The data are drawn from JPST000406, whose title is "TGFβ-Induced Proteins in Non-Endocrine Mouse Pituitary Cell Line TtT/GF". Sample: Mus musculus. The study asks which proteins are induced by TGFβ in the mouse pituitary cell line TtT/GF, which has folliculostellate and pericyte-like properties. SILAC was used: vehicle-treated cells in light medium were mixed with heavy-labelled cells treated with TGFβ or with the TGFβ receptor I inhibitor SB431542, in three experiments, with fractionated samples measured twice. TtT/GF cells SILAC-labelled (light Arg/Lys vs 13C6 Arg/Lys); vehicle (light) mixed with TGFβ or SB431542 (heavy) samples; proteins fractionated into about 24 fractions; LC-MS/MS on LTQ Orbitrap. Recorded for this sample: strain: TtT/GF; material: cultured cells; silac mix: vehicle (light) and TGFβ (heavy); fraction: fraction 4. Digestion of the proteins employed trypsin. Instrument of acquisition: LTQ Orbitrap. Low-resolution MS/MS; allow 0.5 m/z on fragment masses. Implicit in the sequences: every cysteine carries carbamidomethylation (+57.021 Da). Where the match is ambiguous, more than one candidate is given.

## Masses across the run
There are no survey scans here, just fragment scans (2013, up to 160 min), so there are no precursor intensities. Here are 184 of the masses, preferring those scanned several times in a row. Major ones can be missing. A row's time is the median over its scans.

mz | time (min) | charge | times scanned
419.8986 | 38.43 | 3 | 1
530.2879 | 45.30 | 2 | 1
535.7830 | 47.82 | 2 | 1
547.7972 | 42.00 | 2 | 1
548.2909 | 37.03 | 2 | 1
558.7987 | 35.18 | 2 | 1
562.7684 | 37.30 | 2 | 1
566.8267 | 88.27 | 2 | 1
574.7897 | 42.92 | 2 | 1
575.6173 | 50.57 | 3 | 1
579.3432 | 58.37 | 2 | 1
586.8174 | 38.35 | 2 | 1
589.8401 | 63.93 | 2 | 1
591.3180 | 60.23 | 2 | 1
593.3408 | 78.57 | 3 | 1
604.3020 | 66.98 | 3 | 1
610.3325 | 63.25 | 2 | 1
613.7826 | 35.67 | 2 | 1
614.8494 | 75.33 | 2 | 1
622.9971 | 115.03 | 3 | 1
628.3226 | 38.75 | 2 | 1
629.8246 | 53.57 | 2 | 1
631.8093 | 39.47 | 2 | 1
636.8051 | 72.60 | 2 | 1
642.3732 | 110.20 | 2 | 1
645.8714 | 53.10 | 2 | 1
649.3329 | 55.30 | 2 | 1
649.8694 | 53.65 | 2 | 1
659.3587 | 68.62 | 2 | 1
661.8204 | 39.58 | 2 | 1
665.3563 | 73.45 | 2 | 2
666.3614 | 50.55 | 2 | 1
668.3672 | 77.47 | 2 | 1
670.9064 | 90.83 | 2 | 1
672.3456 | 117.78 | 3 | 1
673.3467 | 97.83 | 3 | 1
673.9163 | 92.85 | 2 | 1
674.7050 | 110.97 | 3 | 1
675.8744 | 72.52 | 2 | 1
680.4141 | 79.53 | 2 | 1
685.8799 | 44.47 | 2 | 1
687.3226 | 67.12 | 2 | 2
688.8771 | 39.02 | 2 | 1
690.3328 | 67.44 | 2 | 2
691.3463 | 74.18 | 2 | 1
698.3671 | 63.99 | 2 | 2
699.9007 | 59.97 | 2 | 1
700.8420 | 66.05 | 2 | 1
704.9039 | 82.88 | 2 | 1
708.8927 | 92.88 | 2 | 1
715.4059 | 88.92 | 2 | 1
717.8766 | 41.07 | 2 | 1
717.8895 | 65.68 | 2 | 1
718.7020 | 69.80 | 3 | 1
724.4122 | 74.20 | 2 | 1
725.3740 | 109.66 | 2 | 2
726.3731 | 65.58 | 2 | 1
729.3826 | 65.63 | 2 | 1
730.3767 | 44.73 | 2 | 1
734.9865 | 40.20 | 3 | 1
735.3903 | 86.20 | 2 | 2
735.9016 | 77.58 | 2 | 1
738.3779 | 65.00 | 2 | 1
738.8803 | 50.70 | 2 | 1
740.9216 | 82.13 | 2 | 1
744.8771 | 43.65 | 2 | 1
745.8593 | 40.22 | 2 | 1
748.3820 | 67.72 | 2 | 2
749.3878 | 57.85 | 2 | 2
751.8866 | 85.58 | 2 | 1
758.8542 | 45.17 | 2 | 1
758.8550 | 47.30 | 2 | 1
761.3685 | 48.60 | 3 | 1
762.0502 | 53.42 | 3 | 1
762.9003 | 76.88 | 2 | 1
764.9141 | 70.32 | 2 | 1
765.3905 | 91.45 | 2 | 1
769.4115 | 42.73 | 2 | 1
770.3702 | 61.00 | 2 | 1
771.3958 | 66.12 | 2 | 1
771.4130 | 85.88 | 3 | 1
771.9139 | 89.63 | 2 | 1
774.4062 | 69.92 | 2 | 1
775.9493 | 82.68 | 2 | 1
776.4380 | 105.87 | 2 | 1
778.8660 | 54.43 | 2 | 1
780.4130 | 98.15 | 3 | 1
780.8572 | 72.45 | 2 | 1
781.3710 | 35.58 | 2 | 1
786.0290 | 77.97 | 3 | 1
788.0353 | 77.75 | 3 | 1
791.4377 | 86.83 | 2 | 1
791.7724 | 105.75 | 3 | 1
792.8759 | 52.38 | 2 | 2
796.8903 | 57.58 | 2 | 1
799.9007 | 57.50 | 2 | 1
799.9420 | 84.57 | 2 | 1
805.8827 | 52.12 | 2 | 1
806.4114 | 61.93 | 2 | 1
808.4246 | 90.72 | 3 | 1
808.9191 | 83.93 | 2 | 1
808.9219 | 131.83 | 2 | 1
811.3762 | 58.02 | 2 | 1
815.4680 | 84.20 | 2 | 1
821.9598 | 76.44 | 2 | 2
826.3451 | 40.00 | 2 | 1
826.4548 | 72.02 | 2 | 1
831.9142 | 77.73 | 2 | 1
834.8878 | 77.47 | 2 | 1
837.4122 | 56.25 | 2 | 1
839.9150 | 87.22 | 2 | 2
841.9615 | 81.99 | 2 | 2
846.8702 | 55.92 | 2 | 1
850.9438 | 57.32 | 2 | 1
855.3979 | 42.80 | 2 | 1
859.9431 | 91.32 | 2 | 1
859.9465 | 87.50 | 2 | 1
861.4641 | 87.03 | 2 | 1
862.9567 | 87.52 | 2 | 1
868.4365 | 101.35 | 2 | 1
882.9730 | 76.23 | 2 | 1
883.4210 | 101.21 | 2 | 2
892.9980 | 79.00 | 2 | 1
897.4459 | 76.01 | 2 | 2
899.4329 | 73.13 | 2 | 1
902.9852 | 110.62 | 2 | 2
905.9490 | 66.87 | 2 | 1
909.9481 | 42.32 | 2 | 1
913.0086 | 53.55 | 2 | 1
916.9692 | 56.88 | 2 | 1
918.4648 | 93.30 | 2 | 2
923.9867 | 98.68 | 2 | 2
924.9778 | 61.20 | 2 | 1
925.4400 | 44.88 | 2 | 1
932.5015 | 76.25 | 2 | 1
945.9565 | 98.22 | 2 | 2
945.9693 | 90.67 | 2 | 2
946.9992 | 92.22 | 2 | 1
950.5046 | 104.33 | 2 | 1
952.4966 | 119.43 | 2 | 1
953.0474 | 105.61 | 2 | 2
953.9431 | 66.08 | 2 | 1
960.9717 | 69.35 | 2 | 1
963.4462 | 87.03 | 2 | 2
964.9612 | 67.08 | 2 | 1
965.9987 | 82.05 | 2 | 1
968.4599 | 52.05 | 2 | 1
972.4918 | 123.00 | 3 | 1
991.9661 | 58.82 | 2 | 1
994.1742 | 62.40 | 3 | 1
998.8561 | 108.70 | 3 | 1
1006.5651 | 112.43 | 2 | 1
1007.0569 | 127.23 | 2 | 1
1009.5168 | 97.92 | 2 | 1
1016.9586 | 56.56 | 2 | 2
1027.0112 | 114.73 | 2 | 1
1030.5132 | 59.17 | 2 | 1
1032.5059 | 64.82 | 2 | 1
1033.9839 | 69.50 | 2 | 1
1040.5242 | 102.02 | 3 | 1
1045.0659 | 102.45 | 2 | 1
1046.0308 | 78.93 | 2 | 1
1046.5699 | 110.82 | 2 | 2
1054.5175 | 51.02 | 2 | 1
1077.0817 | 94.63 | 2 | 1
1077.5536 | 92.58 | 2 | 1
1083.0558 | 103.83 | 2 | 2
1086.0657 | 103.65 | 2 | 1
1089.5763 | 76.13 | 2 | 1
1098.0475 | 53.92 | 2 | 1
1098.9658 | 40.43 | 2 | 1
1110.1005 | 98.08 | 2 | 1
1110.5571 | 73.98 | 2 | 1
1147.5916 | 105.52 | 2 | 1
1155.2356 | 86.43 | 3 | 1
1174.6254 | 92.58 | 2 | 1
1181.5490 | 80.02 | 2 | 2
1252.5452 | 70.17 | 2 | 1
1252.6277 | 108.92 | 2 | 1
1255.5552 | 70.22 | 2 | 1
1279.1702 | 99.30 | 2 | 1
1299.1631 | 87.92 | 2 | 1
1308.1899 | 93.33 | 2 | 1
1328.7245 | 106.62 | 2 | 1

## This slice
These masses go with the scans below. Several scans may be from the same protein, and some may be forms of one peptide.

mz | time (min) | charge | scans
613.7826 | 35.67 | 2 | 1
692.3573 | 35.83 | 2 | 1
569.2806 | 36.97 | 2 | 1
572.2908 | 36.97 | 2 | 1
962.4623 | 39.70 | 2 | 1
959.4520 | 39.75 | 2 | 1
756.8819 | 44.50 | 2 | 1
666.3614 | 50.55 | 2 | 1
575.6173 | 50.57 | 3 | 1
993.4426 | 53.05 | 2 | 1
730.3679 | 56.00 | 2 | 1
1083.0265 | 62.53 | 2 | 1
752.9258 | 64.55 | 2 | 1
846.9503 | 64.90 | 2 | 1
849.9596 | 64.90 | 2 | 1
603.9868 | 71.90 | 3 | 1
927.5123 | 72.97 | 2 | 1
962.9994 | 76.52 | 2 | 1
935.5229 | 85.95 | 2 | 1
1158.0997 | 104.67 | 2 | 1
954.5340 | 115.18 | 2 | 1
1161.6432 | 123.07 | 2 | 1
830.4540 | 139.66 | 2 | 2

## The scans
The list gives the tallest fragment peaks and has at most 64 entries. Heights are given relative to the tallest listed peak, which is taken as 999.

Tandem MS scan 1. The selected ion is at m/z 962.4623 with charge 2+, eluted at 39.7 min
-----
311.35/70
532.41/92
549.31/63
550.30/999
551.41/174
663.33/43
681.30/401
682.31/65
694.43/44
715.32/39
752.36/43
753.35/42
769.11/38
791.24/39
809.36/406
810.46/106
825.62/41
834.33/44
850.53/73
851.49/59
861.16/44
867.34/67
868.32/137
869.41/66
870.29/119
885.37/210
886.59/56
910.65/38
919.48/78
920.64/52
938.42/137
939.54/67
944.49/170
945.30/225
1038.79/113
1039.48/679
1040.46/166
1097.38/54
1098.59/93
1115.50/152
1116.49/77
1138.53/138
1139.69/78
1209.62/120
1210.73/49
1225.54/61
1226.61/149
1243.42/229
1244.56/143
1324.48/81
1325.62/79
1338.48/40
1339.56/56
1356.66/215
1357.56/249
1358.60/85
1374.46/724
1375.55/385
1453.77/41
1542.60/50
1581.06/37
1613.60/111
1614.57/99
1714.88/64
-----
Sequence: NAASQQDAVTEGAMPAATGK(+6.02) (confident, 99%)
Protein: Myb-binding protein 1A (Mybbp1a, Q7TPV4)
Fragment ions: 311.35: y3, 550.30: y6, 681.30: y7, 752.36: y8, 809.36: y9, 938.42: y10, 1039.48: y11, 1138.53: y12, 1209.62: y13, 1324.48: y14, 834.33: y17 2+, 870.29: y18 2+, 715.32: b7, 885.37: b9, 1115.50: b11, 1243.42: b13, 1374.46: b14, 1542.60: b16, 1613.60: b17, 1714.88: b18, 663.33: y7-H2O, 867.34: b9-H2O, 868.32: b9-NH3, 1097.38: b11-H2O, 1225.54: b13-H2O, 1226.61: b13-NH3, 1356.66: b14-H2O, 1357.56: b14-NH3, 551.41: y6 13C, 682.31: y7 13C, 810.46: y9 13C, 869.41: b9-NH3 13C, 939.54: y10 13C, 1040.46: y11 13C, 1116.49: b11 13C, 1139.69: y12 13C, 1210.73: y13 13C, 1244.56: b13 13C, 1325.62: y14 13C, 1358.60: b14-NH3 13C, 1375.55: b14 13C, 1614.57: b17 13C

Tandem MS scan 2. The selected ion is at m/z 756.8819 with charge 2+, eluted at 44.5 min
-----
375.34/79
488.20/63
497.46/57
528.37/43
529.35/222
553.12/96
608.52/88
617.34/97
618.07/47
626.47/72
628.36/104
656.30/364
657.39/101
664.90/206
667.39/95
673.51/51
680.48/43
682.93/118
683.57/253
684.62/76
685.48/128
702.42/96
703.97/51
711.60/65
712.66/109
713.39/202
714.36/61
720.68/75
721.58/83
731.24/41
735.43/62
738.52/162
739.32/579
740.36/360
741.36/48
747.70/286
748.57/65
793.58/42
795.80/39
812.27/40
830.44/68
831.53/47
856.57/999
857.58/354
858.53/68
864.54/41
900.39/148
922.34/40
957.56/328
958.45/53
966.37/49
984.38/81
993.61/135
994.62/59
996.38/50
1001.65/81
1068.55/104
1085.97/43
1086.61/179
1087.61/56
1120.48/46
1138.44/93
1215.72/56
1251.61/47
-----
Sequence: LALEEGCGPGPGPPR(+6.02) (confident, 99%)
Protein: E3 ubiquitin-protein ligase TRIM47 (Trim47, Q8C0E3)
Fragment ions: 375.34: y3, 529.35: y5, 683.57: y7, 900.39: y9, 957.56: y10, 1086.61: y11, 1215.72: y12, 608.52: y12 2+, 664.90: y13 2+, 830.44: b8, 984.38: b10, 1138.44: b12, 1068.55: y11-H2O, 812.27: b8-H2O, 966.37: b10-H2O, 1120.48: b12-H2O, 528.37: a5, 747.70: prec-H2O 2+, 684.62: y7 13C, 831.53: b8 13C, 958.45: y10 13C, 1087.61: y11 13C

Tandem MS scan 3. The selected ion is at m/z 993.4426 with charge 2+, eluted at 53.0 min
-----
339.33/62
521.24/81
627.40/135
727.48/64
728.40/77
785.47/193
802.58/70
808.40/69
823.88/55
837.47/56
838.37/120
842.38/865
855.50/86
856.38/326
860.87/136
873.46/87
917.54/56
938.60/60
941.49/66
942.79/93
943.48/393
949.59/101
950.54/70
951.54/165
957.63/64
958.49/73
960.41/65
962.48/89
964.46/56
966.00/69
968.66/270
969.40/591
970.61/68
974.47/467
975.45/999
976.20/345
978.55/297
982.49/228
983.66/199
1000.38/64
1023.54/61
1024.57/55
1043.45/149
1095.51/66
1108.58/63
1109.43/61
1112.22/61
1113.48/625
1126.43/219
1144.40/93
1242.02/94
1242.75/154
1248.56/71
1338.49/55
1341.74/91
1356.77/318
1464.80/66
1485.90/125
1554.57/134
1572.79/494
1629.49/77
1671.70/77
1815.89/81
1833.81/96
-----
Sequence: GPCVSENEIGTGGTCQWK(+6.02) (confident, 99%)
Protein: Protein transport protein Sec23A (Sec23a, Q01405)
Fragment ions: 339.33: y2, 627.40: y4, 728.40: y5, 785.47: y6, 842.38: y7, 943.48: y8, 1000.38: y9, 1113.48: y10, 1242.75: y11, 1356.77: y12, 1485.90: y13, 1572.79: y14, 1671.70: y15, 873.46: b8, 1043.45: b10, 1144.40: b11, 1833.81: b17, 982.49: y9-H2O, 1095.51: y10-H2O, 727.48: b7-NH3, 855.50: b8-H2O, 856.38: b8-NH3, 968.66: b9-H2O, 969.40: b9-NH3, 1126.43: b11-H2O, 1341.74: b14-H2O, 1815.89: b17-H2O, 958.49: a9

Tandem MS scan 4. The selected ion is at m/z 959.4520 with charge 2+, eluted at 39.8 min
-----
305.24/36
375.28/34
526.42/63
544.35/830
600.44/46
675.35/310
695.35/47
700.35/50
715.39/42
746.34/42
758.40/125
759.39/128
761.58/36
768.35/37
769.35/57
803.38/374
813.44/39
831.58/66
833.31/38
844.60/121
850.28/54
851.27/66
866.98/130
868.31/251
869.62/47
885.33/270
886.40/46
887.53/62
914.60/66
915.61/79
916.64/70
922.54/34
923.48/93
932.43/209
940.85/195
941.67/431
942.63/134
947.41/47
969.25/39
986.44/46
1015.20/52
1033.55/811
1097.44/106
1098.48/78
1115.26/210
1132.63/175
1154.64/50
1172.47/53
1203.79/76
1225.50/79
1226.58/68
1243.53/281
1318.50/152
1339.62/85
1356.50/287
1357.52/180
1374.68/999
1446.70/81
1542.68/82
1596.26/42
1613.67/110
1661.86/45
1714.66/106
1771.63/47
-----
Against scan 1, this peptide measures about 6.02 Da lighter. Shared peaks include that scan's b7, b9, b11, b13, b14, b16, b17 and b18. Moved by the same mass: scan 1's y3 to 305.24, y6 to 544.35, y7 to 675.35, y8 to 746.34, y9 to 803.38.
Sequence: NAASQQDAVTEGAMPAATGK (confident, 99%)
Protein: Myb-binding protein 1A (Mybbp1a, Q7TPV4)
Fragment ions: 305.24: y3, 544.35: y6, 675.35: y7, 746.34: y8, 803.38: y9, 932.43: y10, 1033.55: y11, 1132.63: y12, 1318.50: y14, 1446.70: y15, 1661.86: y17, 831.58: y17 2+, 866.98: y18 2+, 600.44: b6, 715.39: b7, 885.33: b9, 986.44: b10, 1115.26: b11, 1172.47: b12, 1243.53: b13, 1374.68: b14, 1542.68: b16, 1613.67: b17, 1714.66: b18, 1771.63: b19, 526.42: y6-H2O, 914.60: y10-H2O, 768.35: b8-H2O, 769.35: b8-NH3, 868.31: b9-NH3, 1097.44: b11-H2O, 1154.64: b12-H2O, 1225.50: b13-H2O, 1356.50: b14-H2O, 758.40: a8, 886.40: b9 13C

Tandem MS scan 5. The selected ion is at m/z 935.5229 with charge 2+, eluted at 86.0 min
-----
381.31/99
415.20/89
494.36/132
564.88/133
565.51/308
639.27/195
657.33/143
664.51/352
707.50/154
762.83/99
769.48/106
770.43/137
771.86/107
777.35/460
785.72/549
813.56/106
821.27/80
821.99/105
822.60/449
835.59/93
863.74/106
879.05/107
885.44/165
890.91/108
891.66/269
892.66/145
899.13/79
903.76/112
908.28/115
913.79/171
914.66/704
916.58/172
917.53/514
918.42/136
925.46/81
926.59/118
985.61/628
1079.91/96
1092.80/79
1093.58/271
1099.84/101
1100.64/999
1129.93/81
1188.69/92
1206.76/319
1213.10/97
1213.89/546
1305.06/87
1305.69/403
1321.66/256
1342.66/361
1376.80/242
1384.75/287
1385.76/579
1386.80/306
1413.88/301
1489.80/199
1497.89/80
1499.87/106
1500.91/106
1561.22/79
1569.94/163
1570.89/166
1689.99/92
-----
Sequence: ILTEAEIDAHLVALAER(+6.02) (confident, 99%)
Protein: Proteasome subunit alpha type-6 (Psma6, Q9QUM9)
Fragment ions: 381.31: y3, 494.36: y4, 565.51: y5, 664.51: y6, 777.35: y7, 914.66: y8, 985.61: y9, 1100.64: y10, 1213.89: y11, 1342.66: y12, 1413.88: y13, 707.50: y13 2+, 822.60: y15 2+, 879.05: y16 2+, 657.33: b6, 770.43: b7, 885.44: b8, 1093.58: b10, 1206.76: b11, 1305.69: b12, 1376.80: b13, 1489.80: b14, 1689.99: b16, 639.27: b6-H2O, 1188.69: b11-H2O, 926.59: prec-H2O 2+

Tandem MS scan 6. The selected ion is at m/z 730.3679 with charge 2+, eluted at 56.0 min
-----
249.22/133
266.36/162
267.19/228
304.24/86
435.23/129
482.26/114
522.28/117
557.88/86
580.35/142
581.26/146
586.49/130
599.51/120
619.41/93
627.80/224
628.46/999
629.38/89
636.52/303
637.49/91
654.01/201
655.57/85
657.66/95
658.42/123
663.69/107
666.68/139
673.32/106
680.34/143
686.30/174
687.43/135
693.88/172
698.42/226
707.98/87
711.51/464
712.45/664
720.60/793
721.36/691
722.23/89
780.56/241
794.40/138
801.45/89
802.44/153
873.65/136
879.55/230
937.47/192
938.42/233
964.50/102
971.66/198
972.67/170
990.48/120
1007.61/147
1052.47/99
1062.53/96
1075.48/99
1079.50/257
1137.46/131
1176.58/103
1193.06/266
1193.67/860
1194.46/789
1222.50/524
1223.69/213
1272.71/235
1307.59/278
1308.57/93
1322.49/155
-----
Sequence: HEWQVNGLDDIK(+6.02) (confident, 99%)
Protein: Cofilin-2 (Cfl2, P45591)
Fragment ions: 266.36: y2, 780.56: y7, 879.55: y8, 1007.61: y9, 1193.67: y10, 267.19: b2, 581.26: b4, 680.34: b5, 794.40: b6, 964.50: b8, 1079.50: b9, 1307.59: b11, 435.23: b3-H2O, 1062.53: b9-NH3, 1176.58: b10-H2O, 249.22: y2-NH3 or b2-H2O, 1308.57: b11 13C

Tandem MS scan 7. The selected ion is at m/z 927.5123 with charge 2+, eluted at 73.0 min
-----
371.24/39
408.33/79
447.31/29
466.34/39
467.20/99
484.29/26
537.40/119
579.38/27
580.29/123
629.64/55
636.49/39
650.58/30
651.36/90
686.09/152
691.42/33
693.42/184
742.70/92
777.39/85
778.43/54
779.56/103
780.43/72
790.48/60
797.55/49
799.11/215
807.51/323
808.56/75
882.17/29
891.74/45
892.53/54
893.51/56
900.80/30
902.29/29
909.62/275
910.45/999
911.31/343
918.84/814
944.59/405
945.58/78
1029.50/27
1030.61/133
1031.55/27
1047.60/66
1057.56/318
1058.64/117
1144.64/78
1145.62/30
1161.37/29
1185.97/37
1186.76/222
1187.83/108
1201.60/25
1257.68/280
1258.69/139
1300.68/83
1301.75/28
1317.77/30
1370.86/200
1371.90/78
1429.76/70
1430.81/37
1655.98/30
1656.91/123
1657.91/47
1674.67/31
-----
Sequence: QELILAEIHNGVEQVR(+6.02) (confident, 99%)
Protein: Aminoacyl tRNA synthase complex-interacting multifunctional protein 1 (Aimp1, P31230)
Fragment ions: 408.33: y3, 537.40: y4, 636.49: y5, 693.42: y6, 807.51: y7, 944.59: y8, 1057.56: y9, 1186.76: y10, 1257.68: y11, 1370.86: y12, 686.09: y12 2+, 742.70: y13 2+, 799.11: y14 2+, 371.24: b3, 484.29: b4, 797.55: b7, 910.45: b8, 1047.60: b9, 1317.77: b12, 790.48: y7-NH3, 466.34: b4-H2O, 467.20: b4-NH3, 579.38: b5-H2O, 580.29: b5-NH3, 651.36: b6-NH3, 779.56: b7-H2O, 892.53: b8-H2O, 893.51: b8-NH3, 1030.61: b9-NH3, 1144.64: b10-NH3, 1201.60: b11-NH3, 1300.68: b12-NH3, 1429.76: b13-NH3, 1655.98: b15-H2O, 1656.91: b15-NH3, 918.84: prec-H2O 2+, 808.56: y7 13C, 911.31: b8 13C, 945.58: y8 13C, 1031.55: b9-NH3 13C, 1058.64: y9 13C, 1145.62: b10-NH3 13C, 1187.83: y10 13C, 1258.69: y11 13C, 1301.75: b12-NH3 13C, 1371.90: y12 13C, 1430.81: b13-NH3 13C, 1657.91: b15-NH3 13C

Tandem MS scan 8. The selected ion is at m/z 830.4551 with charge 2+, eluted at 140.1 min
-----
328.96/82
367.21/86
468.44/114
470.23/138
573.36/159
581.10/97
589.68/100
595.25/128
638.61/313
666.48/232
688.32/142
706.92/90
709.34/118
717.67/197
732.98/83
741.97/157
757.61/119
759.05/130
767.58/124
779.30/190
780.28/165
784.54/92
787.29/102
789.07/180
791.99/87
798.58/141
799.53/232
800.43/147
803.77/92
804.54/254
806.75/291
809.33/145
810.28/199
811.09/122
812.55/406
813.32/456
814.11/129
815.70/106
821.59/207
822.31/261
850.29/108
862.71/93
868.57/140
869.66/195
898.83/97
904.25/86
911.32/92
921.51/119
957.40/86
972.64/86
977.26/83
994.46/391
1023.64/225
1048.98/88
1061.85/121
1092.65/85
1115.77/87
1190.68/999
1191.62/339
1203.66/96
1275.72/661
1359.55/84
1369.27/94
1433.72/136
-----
Sequence: unknown

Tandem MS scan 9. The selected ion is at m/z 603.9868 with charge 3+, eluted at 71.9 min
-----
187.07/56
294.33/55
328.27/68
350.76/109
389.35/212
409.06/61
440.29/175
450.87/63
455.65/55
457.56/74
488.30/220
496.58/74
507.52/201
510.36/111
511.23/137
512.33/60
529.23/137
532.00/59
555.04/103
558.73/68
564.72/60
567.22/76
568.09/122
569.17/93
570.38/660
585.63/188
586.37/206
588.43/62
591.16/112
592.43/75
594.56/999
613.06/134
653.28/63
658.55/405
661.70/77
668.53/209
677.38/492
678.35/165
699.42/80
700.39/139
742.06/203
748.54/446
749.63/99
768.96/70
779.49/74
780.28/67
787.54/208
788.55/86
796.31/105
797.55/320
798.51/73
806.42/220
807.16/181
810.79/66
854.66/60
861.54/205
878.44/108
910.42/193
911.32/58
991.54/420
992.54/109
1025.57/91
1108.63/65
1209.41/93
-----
Sequence: TPEEEPLNLEGLVAHR(+6.02) (confident, 99%)
Protein: Tensin-1 (Tns1, E9Q0S6)
Fragment ions: 389.35: y3, 488.30: y4, 658.55: y6, 787.54: y7, 450.87: y8 2+, 613.06: y11 2+, 409.06: y11 3+, 677.38: y12 2+, 742.06: y13 2+, 570.38: y15 3+, 328.27: b3, 586.37: b5, 796.31: b7, 910.42: b8, 668.53: y12-H2O 2+, 797.55: y14-H2O 2+, 568.09: b10-H2O 2+, 806.42: y14 2+ or b15-H2O 2+, 788.55: y7 13C, 911.32: b8 13C

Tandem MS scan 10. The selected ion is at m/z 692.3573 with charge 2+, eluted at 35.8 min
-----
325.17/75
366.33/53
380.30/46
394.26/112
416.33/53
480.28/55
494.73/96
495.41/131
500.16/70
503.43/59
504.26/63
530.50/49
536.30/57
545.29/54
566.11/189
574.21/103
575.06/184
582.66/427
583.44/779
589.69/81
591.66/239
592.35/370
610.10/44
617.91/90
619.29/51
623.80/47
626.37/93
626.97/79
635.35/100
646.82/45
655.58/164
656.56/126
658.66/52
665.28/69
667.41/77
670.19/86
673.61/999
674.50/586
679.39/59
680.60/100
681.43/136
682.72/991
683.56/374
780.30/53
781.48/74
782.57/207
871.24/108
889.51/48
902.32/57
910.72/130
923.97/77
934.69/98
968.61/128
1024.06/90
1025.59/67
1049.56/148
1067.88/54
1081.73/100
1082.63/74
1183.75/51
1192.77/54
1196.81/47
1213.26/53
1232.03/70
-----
Sequence: ISTGGGETGETLQK(+6.02) (confident, 99%)
Protein: Periostin (Postn, Q62009)
Fragment ions: 394.26: y3, 495.41: y4, 681.43: y6, 782.57: y7, 968.61: y9, 1025.59: y10, 1183.75: y12, 592.35: y12 2+, 416.33: b5, 889.51: b10, 583.44: y12-H2O 2+

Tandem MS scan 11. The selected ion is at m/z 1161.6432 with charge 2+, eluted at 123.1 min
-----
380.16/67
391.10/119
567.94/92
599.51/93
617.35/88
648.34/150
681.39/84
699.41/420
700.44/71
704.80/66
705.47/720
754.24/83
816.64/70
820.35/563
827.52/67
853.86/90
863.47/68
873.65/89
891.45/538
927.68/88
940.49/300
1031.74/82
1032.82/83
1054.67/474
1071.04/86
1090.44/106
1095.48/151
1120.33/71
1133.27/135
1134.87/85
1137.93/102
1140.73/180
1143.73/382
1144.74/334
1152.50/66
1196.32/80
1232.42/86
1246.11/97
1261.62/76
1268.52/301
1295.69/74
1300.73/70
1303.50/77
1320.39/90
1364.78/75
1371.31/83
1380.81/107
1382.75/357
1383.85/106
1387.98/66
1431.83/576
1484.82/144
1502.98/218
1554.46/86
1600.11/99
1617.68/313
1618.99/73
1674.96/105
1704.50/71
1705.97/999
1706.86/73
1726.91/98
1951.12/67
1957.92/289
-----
Sequence: TAAFLLPILSQIYADGPGEALR(+6.02) (confident, 99%)
Protein: ATP-dependent RNA helicase DDX3X (Ddx3x, Q62167)
Fragment ions: 648.34: y6, 705.47: y7, 820.35: y8, 891.45: y9, 1054.67: y10, 1295.69: y12, 1382.75: y13, 1705.97: y16, 853.86: y16 2+, 391.10: b4, 617.35: b6, 827.52: b8, 940.49: b9, 1268.52: b12, 1431.83: b13, 1502.98: b14, 1617.68: b15, 1674.96: b16, 1957.92: b19, 1364.78: y13-H2O, 599.51: b6-H2O, 1484.82: b14-H2O, 1152.50: prec-H2O 2+, 1383.85: y13 13C, 1706.86: y16 13C

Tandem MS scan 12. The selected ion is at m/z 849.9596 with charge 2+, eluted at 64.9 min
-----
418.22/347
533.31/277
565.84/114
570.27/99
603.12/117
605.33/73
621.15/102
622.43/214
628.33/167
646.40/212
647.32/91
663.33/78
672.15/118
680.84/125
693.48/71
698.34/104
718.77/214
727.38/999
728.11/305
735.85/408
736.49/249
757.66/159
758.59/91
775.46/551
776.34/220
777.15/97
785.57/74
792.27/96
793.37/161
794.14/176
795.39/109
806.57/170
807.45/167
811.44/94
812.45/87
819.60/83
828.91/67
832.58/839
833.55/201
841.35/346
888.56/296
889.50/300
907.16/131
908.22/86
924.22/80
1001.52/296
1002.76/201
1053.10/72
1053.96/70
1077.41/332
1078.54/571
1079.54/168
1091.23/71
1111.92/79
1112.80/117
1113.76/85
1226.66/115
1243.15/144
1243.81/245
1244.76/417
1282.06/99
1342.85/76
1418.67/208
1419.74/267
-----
Sequence: IDQVNQLLELDHQK(+6.02) (confident, 99%)
Protein: COP9 signalosome complex subunit 2 (Cops2, P61202)
Fragment ions: 418.22: y3, 533.31: y4, 646.40: y5, 775.46: y6, 888.56: y7, 1001.52: y8, 1243.81: y10, 622.43: y10 2+, 1342.85: y11, 672.15: y11 2+, 735.85: y12 2+, 570.27: b5, 698.34: b6, 811.44: b7, 1418.67: b12, 628.33: y5-H2O, 1226.66: y10-NH3, 793.37: b7-H2O or y13 2+, 841.35: prec-H2O 2+, 647.32: y5 13C, 776.34: y6 13C

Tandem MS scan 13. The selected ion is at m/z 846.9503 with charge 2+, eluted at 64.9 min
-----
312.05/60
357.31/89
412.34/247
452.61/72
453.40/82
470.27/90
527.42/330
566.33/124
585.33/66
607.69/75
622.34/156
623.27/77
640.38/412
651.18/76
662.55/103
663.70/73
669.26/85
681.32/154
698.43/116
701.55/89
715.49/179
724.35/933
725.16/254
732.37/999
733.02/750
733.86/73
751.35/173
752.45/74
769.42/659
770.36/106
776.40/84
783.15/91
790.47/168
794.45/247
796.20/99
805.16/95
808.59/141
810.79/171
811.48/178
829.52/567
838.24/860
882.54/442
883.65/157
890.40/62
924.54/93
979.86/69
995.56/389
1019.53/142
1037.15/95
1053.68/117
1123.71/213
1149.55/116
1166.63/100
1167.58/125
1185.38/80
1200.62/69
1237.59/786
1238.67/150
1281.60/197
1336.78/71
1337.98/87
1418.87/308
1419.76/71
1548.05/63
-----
Against scan 12, this peptide measures about 6.02 Da lighter. The peaks in common include that scan's b6, b7 and b12. Moved by the same mass: that scan's y3 to 412.34, y4 to 527.42, y5 to 640.38, y6 to 769.42, y7 to 882.54.
Sequence: IDQVNQLLELDHQK (confident, 99%)
Protein: COP9 signalosome complex subunit 2 (Cops2, P61202)
Fragment ions: 412.34: y3, 527.42: y4, 640.38: y5, 769.42: y6, 882.54: y7, 995.56: y8, 1123.71: y9, 1237.59: y10, 1336.78: y11, 669.26: y11 2+, 733.02: y12 2+, 790.47: y13 2+, 357.31: b3, 698.43: b6, 811.48: b7, 924.54: b8, 1053.68: b9, 1166.63: b10, 1281.60: b11, 1418.87: b12, 622.34: y5-H2O, 751.35: y6-H2O, 681.32: b6-NH3, 794.45: b7-NH3, 1149.55: b10-NH3, 838.24: prec-H2O 2+, 770.36: y6 13C, 883.65: y7 13C, 1238.67: y10 13C, 1419.76: b12 13C

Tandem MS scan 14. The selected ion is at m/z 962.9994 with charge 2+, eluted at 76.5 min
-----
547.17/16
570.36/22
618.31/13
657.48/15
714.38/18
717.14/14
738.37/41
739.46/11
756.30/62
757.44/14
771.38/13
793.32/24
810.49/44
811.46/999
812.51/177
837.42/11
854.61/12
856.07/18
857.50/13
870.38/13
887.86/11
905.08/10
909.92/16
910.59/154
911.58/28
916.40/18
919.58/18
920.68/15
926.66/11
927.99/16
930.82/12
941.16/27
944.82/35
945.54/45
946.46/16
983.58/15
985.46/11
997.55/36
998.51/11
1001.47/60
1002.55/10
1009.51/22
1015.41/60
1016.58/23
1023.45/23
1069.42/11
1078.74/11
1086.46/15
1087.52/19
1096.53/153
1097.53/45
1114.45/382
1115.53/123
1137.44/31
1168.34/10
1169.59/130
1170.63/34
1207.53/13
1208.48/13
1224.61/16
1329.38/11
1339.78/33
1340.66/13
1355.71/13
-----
Sequence: LLEETGICVVPGSGFGQR(+6.02) (probable, 90%)
Protein: Alanine aminotransferase 2 (Gpt2, Q8BGT5)
Fragment ions: 570.36: y5, 811.46: y8, 910.59: y9, 1009.51: y10, 1169.59: y11, 1339.78: y13, 756.30: b7, 1015.41: b9, 1114.45: b10, 793.32: y8-H2O, 738.37: b7-H2O, 997.55: b9-H2O, 1096.53: b10-H2O, 739.46: b7-H2O 13C, 757.44: b7 13C, 812.51: y8 13C, 911.58: y9 13C, 998.51: b9-H2O 13C, 1016.58: b9 13C, 1097.53: b10-H2O 13C, 1115.53: b10 13C, 1170.63: y11 13C, 1340.66: y13 13C

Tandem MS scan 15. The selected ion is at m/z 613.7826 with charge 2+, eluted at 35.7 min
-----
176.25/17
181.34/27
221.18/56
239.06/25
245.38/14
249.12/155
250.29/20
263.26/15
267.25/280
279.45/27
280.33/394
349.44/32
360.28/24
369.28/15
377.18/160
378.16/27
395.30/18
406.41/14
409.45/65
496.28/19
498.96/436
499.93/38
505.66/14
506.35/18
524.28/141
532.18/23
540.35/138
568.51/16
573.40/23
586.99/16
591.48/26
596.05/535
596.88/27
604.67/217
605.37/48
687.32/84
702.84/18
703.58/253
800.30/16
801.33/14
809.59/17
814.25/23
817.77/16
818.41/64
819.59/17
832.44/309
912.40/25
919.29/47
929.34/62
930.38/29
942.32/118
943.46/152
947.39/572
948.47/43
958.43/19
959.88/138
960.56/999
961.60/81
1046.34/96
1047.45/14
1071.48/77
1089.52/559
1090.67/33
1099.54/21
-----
Sequence: HEQEYMEVR(+6.02) (confident, 99%)
Protein: Transmembrane emp24 domain-containing protein 2 (Tmed2, Q9R0Q3)
Fragment ions: 181.34: y1, 280.33: y2, 409.45: y3, 540.35: y4, 703.58: y5, 832.44: y6, 960.56: y7, 1089.52: y8, 267.25: b2, 524.28: b4, 687.32: b5, 818.41: b6, 947.39: b7, 943.46: y7-NH3, 1071.48: y8-H2O, 249.12: b2-H2O, 377.18: b3-H2O, 929.34: b7-H2O, 239.06: a2, 604.67: prec-H2O 2+, 819.59: b6 13C, 948.47: b7 13C, 961.60: y7 13C, 1090.67: y8 13C

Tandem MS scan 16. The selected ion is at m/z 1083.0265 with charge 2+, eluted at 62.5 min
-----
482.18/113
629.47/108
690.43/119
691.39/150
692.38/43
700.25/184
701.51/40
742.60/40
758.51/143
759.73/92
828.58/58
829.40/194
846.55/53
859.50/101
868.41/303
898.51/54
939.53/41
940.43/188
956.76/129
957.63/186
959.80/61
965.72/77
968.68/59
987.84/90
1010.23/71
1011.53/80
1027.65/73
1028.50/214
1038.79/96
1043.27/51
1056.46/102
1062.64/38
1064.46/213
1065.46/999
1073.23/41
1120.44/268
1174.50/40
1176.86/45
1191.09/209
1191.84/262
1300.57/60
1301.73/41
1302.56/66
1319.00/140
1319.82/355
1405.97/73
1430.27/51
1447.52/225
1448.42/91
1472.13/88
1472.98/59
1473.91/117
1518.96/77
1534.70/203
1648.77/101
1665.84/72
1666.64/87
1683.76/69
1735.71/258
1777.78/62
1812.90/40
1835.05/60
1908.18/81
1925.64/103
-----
Sequence: QTTVSNSQQAYQEAFEISK(+6.02) (confident, 99%)
Protein: 14-3-3 protein beta/alpha (Ywhab, Q9CQV8)
Fragment ions: 482.18: y4, 629.47: y5, 829.40: y7, 957.63: y8, 1120.44: y9, 1319.82: y11, 1534.70: y13, 1648.77: y14, 1735.71: y15, 868.41: y15 2+, 1835.05: y16, 968.68: y17 2+, 846.55: b8, 1683.76: b15, 1812.90: b16, 1925.64: b17, 939.53: y8-H2O, 940.43: y8-NH3, 1174.50: y10-NH3, 1302.56: y11-NH3, 859.50: y15-H2O 2+, 1028.50: b10-NH3, 1665.84: b15-H2O, 1666.64: b15-NH3, 690.43: a7, 700.25: y6 or b7-H2O, 1447.52: y12 or b13-H2O

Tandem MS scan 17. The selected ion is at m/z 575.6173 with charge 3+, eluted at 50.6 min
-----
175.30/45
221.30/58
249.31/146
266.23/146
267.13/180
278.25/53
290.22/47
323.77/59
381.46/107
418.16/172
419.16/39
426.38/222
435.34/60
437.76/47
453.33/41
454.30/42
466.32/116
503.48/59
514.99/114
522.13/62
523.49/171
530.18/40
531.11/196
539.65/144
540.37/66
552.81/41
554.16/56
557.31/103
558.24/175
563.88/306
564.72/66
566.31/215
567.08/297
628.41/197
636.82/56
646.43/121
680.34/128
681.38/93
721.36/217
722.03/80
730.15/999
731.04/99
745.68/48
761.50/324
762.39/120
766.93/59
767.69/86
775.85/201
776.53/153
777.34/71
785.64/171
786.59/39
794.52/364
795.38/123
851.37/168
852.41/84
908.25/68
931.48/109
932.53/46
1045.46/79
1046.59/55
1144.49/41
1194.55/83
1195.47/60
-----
Relative to scan 6, the neutral mass is about 265.11 Da heavier. Recurring here: that scan's b2 and b5. Moved by the same mass: scan 6's y7 to 1045.46 (y9 here), y8 to 1144.49 (y10 here).
Sequence: HEWQVNGLDDIKDR (confident, 99%)
Protein: Cofilin-2 (Cfl2, P45591)
Fragment ions: 175.30: y1, 290.22: y2, 418.16: y3, 266.23: y4 2+, 646.43: y5, 323.77: y5 2+, 761.50: y6, 381.46: y6 2+, 437.76: y7 2+, 931.48: y8, 466.32: y8 2+, 1045.46: y9, 523.49: y9 2+, 1144.49: y10, 636.82: y11 2+, 730.15: y12 2+, 530.18: y13 3+, 267.13: b2, 453.33: b3, 680.34: b5, 851.37: b7, 426.38: b7 2+, 540.37: b9 2+, 1194.55: b10, 775.85: b13 2+, 563.88: y10-H2O 2+, 785.64: y13-H2O 2+, 435.34: b3-H2O, 766.93: b13-H2O 2+, 531.11: y4 or b9-H2O 2+, 794.52: y13 2+ or b6, 419.16: y3 13C, 762.39: y6 13C, 852.41: b7 13C, 932.53: y8 13C, 1046.59: y9 13C, 1195.47: b10 13C

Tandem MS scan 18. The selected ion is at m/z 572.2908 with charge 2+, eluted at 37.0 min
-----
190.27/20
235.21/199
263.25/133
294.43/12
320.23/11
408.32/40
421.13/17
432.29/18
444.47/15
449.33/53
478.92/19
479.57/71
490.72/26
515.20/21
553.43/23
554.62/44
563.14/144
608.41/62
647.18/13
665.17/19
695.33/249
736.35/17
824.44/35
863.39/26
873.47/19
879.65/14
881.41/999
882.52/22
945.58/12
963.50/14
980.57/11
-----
Sequence: YVGESEANIR(+6.02) (confident, 99%)
Protein: Vesicle-fusing ATPase (Nsf, P46460)
Fragment ions: 408.32: y3, 479.57: y4, 608.41: y5, 695.33: y6, 824.44: y7, 881.41: y8, 490.72: y9 2+, 263.25: b2, 449.33: b4, 736.35: b7, 863.39: y8-H2O, 235.21: a2, 563.14: prec-H2O 2+, 882.52: y8 13C

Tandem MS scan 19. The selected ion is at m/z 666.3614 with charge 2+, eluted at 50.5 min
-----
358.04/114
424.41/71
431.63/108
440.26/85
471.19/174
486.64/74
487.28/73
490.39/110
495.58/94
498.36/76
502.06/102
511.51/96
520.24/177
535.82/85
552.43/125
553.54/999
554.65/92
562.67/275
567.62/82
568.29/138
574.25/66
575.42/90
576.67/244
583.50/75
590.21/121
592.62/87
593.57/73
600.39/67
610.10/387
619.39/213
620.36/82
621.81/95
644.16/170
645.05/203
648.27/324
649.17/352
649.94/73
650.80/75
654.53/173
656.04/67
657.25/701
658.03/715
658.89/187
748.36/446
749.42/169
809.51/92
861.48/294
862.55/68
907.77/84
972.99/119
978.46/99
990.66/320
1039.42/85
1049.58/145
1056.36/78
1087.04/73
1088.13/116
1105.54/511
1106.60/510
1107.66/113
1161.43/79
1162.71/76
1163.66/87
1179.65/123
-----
Sequence: ILDEIEEHSIK(+6.02) (confident, 99%)
Protein: Septin-2 (Septin2, P42208)
Fragment ions: 490.39: y4, 619.39: y5, 748.36: y6, 861.48: y7, 990.66: y8, 1105.54: y9, 553.54: y9 2+, 610.10: y10 2+, 471.19: b4, 1179.65: b10, 1161.43: b10-H2O, 657.25: prec-H2O 2+, 620.36: y5 13C, 749.42: y6 13C, 862.55: y7 13C

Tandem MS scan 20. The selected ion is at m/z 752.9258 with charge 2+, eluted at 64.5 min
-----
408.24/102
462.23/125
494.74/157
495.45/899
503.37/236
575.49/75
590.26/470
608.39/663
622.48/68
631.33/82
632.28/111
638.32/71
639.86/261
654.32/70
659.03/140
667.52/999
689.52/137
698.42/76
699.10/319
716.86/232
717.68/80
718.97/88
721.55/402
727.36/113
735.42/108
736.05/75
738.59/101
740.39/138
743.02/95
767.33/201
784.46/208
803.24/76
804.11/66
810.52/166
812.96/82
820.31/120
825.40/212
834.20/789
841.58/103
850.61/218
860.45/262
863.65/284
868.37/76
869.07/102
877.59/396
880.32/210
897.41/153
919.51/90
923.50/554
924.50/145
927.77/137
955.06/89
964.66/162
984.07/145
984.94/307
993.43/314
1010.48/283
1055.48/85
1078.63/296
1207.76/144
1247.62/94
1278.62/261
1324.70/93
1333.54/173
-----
Sequence: LLAENNEIISNIR(+6.02) (confident, 99%)
Protein: Alpha-mannosidase 2 (Man2a1, P27046)
Fragment ions: 408.24: y3, 495.45: y4, 608.39: y5, 721.55: y6, 850.61: y7, 964.66: y8, 1078.63: y9, 1207.76: y10, 1278.62: y11, 639.86: y11 2+, 784.46: b7, 897.41: b8, 1010.48: b9, 1324.70: b12, 638.32: b6-NH3, 767.33: b7-NH3

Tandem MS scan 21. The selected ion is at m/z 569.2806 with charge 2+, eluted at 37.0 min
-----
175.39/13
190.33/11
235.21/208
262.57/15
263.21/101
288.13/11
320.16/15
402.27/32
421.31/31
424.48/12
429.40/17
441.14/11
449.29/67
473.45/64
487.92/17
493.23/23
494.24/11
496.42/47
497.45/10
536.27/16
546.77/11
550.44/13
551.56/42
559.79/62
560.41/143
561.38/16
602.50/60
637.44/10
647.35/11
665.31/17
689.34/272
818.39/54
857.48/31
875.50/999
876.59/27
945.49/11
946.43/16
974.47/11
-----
Against scan 18, the neutral mass is about 6.02 Da lighter. Recurring here: that scan's b2 and b4. Shifted by that mass: that scan's y3 to 402.27, y4 to 473.45, y5 to 602.50, y6 to 689.34, y7 to 818.39.
Sequence: YVGESEANIR (confident, 99%)
Protein: Vesicle-fusing ATPase (Nsf, P46460)
Fragment ions: 402.27: y3, 473.45: y4, 602.50: y5, 689.34: y6, 818.39: y7, 875.50: y8, 263.21: b2, 449.29: b4, 536.27: b5, 665.31: b6, 857.48: y8-H2O, 235.21: a2, 421.31: a4, 560.41: prec-H2O 2+, 876.59: y8 13C

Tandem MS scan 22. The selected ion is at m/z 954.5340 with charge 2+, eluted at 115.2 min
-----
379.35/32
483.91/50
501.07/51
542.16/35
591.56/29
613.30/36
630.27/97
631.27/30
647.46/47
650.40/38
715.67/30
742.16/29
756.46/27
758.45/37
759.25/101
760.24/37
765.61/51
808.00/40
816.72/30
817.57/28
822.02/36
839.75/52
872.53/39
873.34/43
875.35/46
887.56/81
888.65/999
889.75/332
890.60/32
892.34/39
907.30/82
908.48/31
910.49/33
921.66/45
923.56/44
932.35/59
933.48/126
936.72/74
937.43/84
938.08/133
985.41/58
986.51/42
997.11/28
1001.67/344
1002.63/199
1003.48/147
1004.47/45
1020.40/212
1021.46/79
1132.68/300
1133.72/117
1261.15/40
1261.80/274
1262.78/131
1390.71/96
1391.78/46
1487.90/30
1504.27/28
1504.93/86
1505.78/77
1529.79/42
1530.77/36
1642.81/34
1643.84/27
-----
Sequence: FGAQNEEMLPSILVLLK(+6.02) (confident, 99%)
Protein: Coatomer subunit gamma-1 (Copg1, Q9QZE5)
Fragment ions: 379.35: y3, 591.56: y5, 888.65: y8, 1001.67: y9, 1132.68: y10, 1261.80: y11, 1390.71: y12, 1504.93: y13, 907.30: b8, 1020.40: b9, 1529.79: b14, 1642.81: b15, 1487.90: y13-NH3, 630.27: b6-NH3, 759.25: b7-NH3, 631.27: b6-NH3 13C, 760.24: b7-NH3 13C, 889.75: y8 13C, 908.48: b8 13C, 1002.63: y9 13C, 1021.46: b9 13C, 1133.72: y10 13C, 1262.78: y11 13C, 1391.78: y12 13C, 1505.78: y13 13C, 1530.77: b14 13C, 1643.84: b15 13C

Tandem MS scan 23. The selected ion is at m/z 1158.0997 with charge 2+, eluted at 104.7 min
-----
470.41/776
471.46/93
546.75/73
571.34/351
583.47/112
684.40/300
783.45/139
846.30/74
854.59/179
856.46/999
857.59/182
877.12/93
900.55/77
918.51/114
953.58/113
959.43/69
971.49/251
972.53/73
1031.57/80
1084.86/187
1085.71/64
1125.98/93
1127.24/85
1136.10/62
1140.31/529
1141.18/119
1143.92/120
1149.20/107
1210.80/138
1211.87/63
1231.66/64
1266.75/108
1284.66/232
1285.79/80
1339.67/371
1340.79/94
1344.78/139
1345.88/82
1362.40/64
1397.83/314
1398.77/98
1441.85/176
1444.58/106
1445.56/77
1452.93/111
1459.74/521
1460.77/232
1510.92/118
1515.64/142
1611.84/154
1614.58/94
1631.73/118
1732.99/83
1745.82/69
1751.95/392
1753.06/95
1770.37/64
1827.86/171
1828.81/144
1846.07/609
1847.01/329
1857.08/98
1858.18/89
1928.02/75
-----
Sequence: KDGSASGTTLLEALDCILPPTR (confident, 99%)
Protein: Elongation factor 1-alpha 1 (Eef1a1, P10126)
Fragment ions: 470.41: y4, 583.47: y5, 856.46: y7, 971.49: y8, 1284.66: y11, 1397.83: y12, 1510.92: y13, 1611.84: y14, 1857.08: y17, 1928.02: y18, 918.51: b10, 1031.57: b11, 1231.66: b13, 1344.78: b14, 1459.74: b15, 1732.99: b17, 1846.07: b18, 953.58: y8-H2O, 1266.75: y11-H2O, 900.55: b10-H2O, 1441.85: b15-H2O, 1827.86: b18-H2O, 1149.20: prec-H2O 2+, 471.46: y4 13C, 857.59: y7 13C, 972.53: y8 13C, 1285.79: y11 13C, 1345.88: b14 13C, 1398.77: y12 13C, 1460.77: b15 13C, 1828.81: b18-H2O 13C, 1847.01: b18 13C, 1858.18: y17 13C

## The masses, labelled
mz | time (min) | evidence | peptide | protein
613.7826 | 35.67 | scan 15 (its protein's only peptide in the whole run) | HEQEYMEVR(+6.02) | Tmed2 (rests on one peptide)
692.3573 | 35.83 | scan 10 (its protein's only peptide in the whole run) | ISTGGGETGETLQK(+6.02) | Postn (rests on one peptide)
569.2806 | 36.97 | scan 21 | YVGESEANIR | Nsf
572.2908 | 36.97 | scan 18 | YVGESEANIR(+6.02) | Nsf
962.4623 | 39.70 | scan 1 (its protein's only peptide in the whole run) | NAASQQDAVTEGAMPAATGK(+6.02) | Mybbp1a (rests on one peptide)
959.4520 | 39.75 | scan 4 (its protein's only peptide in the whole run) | NAASQQDAVTEGAMPAATGK | Mybbp1a (rests on one peptide)
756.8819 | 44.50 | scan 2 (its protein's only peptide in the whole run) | LALEEGCGPGPGPPR(+6.02) | Trim47 (rests on one peptide)
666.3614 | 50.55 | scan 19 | ILDEIEEHSIK(+6.02) | Septin2
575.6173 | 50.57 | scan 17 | HEWQVNGLDDIKDR | Cfl2
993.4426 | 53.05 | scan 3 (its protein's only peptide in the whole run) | GPCVSENEIGTGGTCQWK(+6.02) | Sec23a (rests on one peptide)
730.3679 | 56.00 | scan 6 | HEWQVNGLDDIK(+6.02) | Cfl2
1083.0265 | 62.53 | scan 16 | QTTVSNSQQAYQEAFEISK(+6.02) | Ywhab
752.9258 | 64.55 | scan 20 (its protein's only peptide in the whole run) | LLAENNEIISNIR(+6.02) | Man2a1 (rests on one peptide)
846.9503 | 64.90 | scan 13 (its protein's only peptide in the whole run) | IDQVNQLLELDHQK | Cops2 (rests on one peptide)
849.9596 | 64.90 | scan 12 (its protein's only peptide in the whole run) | IDQVNQLLELDHQK(+6.02) | Cops2 (rests on one peptide)
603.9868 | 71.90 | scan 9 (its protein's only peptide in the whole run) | TPEEEPLNLEGLVAHR(+6.02) | Tns1 (rests on one peptide)
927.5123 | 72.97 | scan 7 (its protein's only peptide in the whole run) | QELILAEIHNGVEQVR(+6.02) | Aimp1 (rests on one peptide)
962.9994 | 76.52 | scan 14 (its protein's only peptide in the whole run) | LLEETGICVVPGSGFGQR(+6.02) | Gpt2 (rests on one peptide)
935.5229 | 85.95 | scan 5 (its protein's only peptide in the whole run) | ILTEAEIDAHLVALAER(+6.02) | Psma6 (rests on one peptide)
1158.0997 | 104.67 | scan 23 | KDGSASGTTLLEALDCILPPTR | Eef1a1
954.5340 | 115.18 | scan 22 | FGAQNEEMLPSILVLLK(+6.02) | Copg1
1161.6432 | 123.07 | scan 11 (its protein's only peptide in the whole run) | TAAFLLPILSQIYADGPGEALR(+6.02) | Ddx3x (rests on one peptide)
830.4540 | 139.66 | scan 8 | unassigned | -

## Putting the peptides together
- Scans 6 and 17: 2 peptides of Cofilin-2 (Cfl2, P45591). These scans cover residues 133-146 of its 166 residues.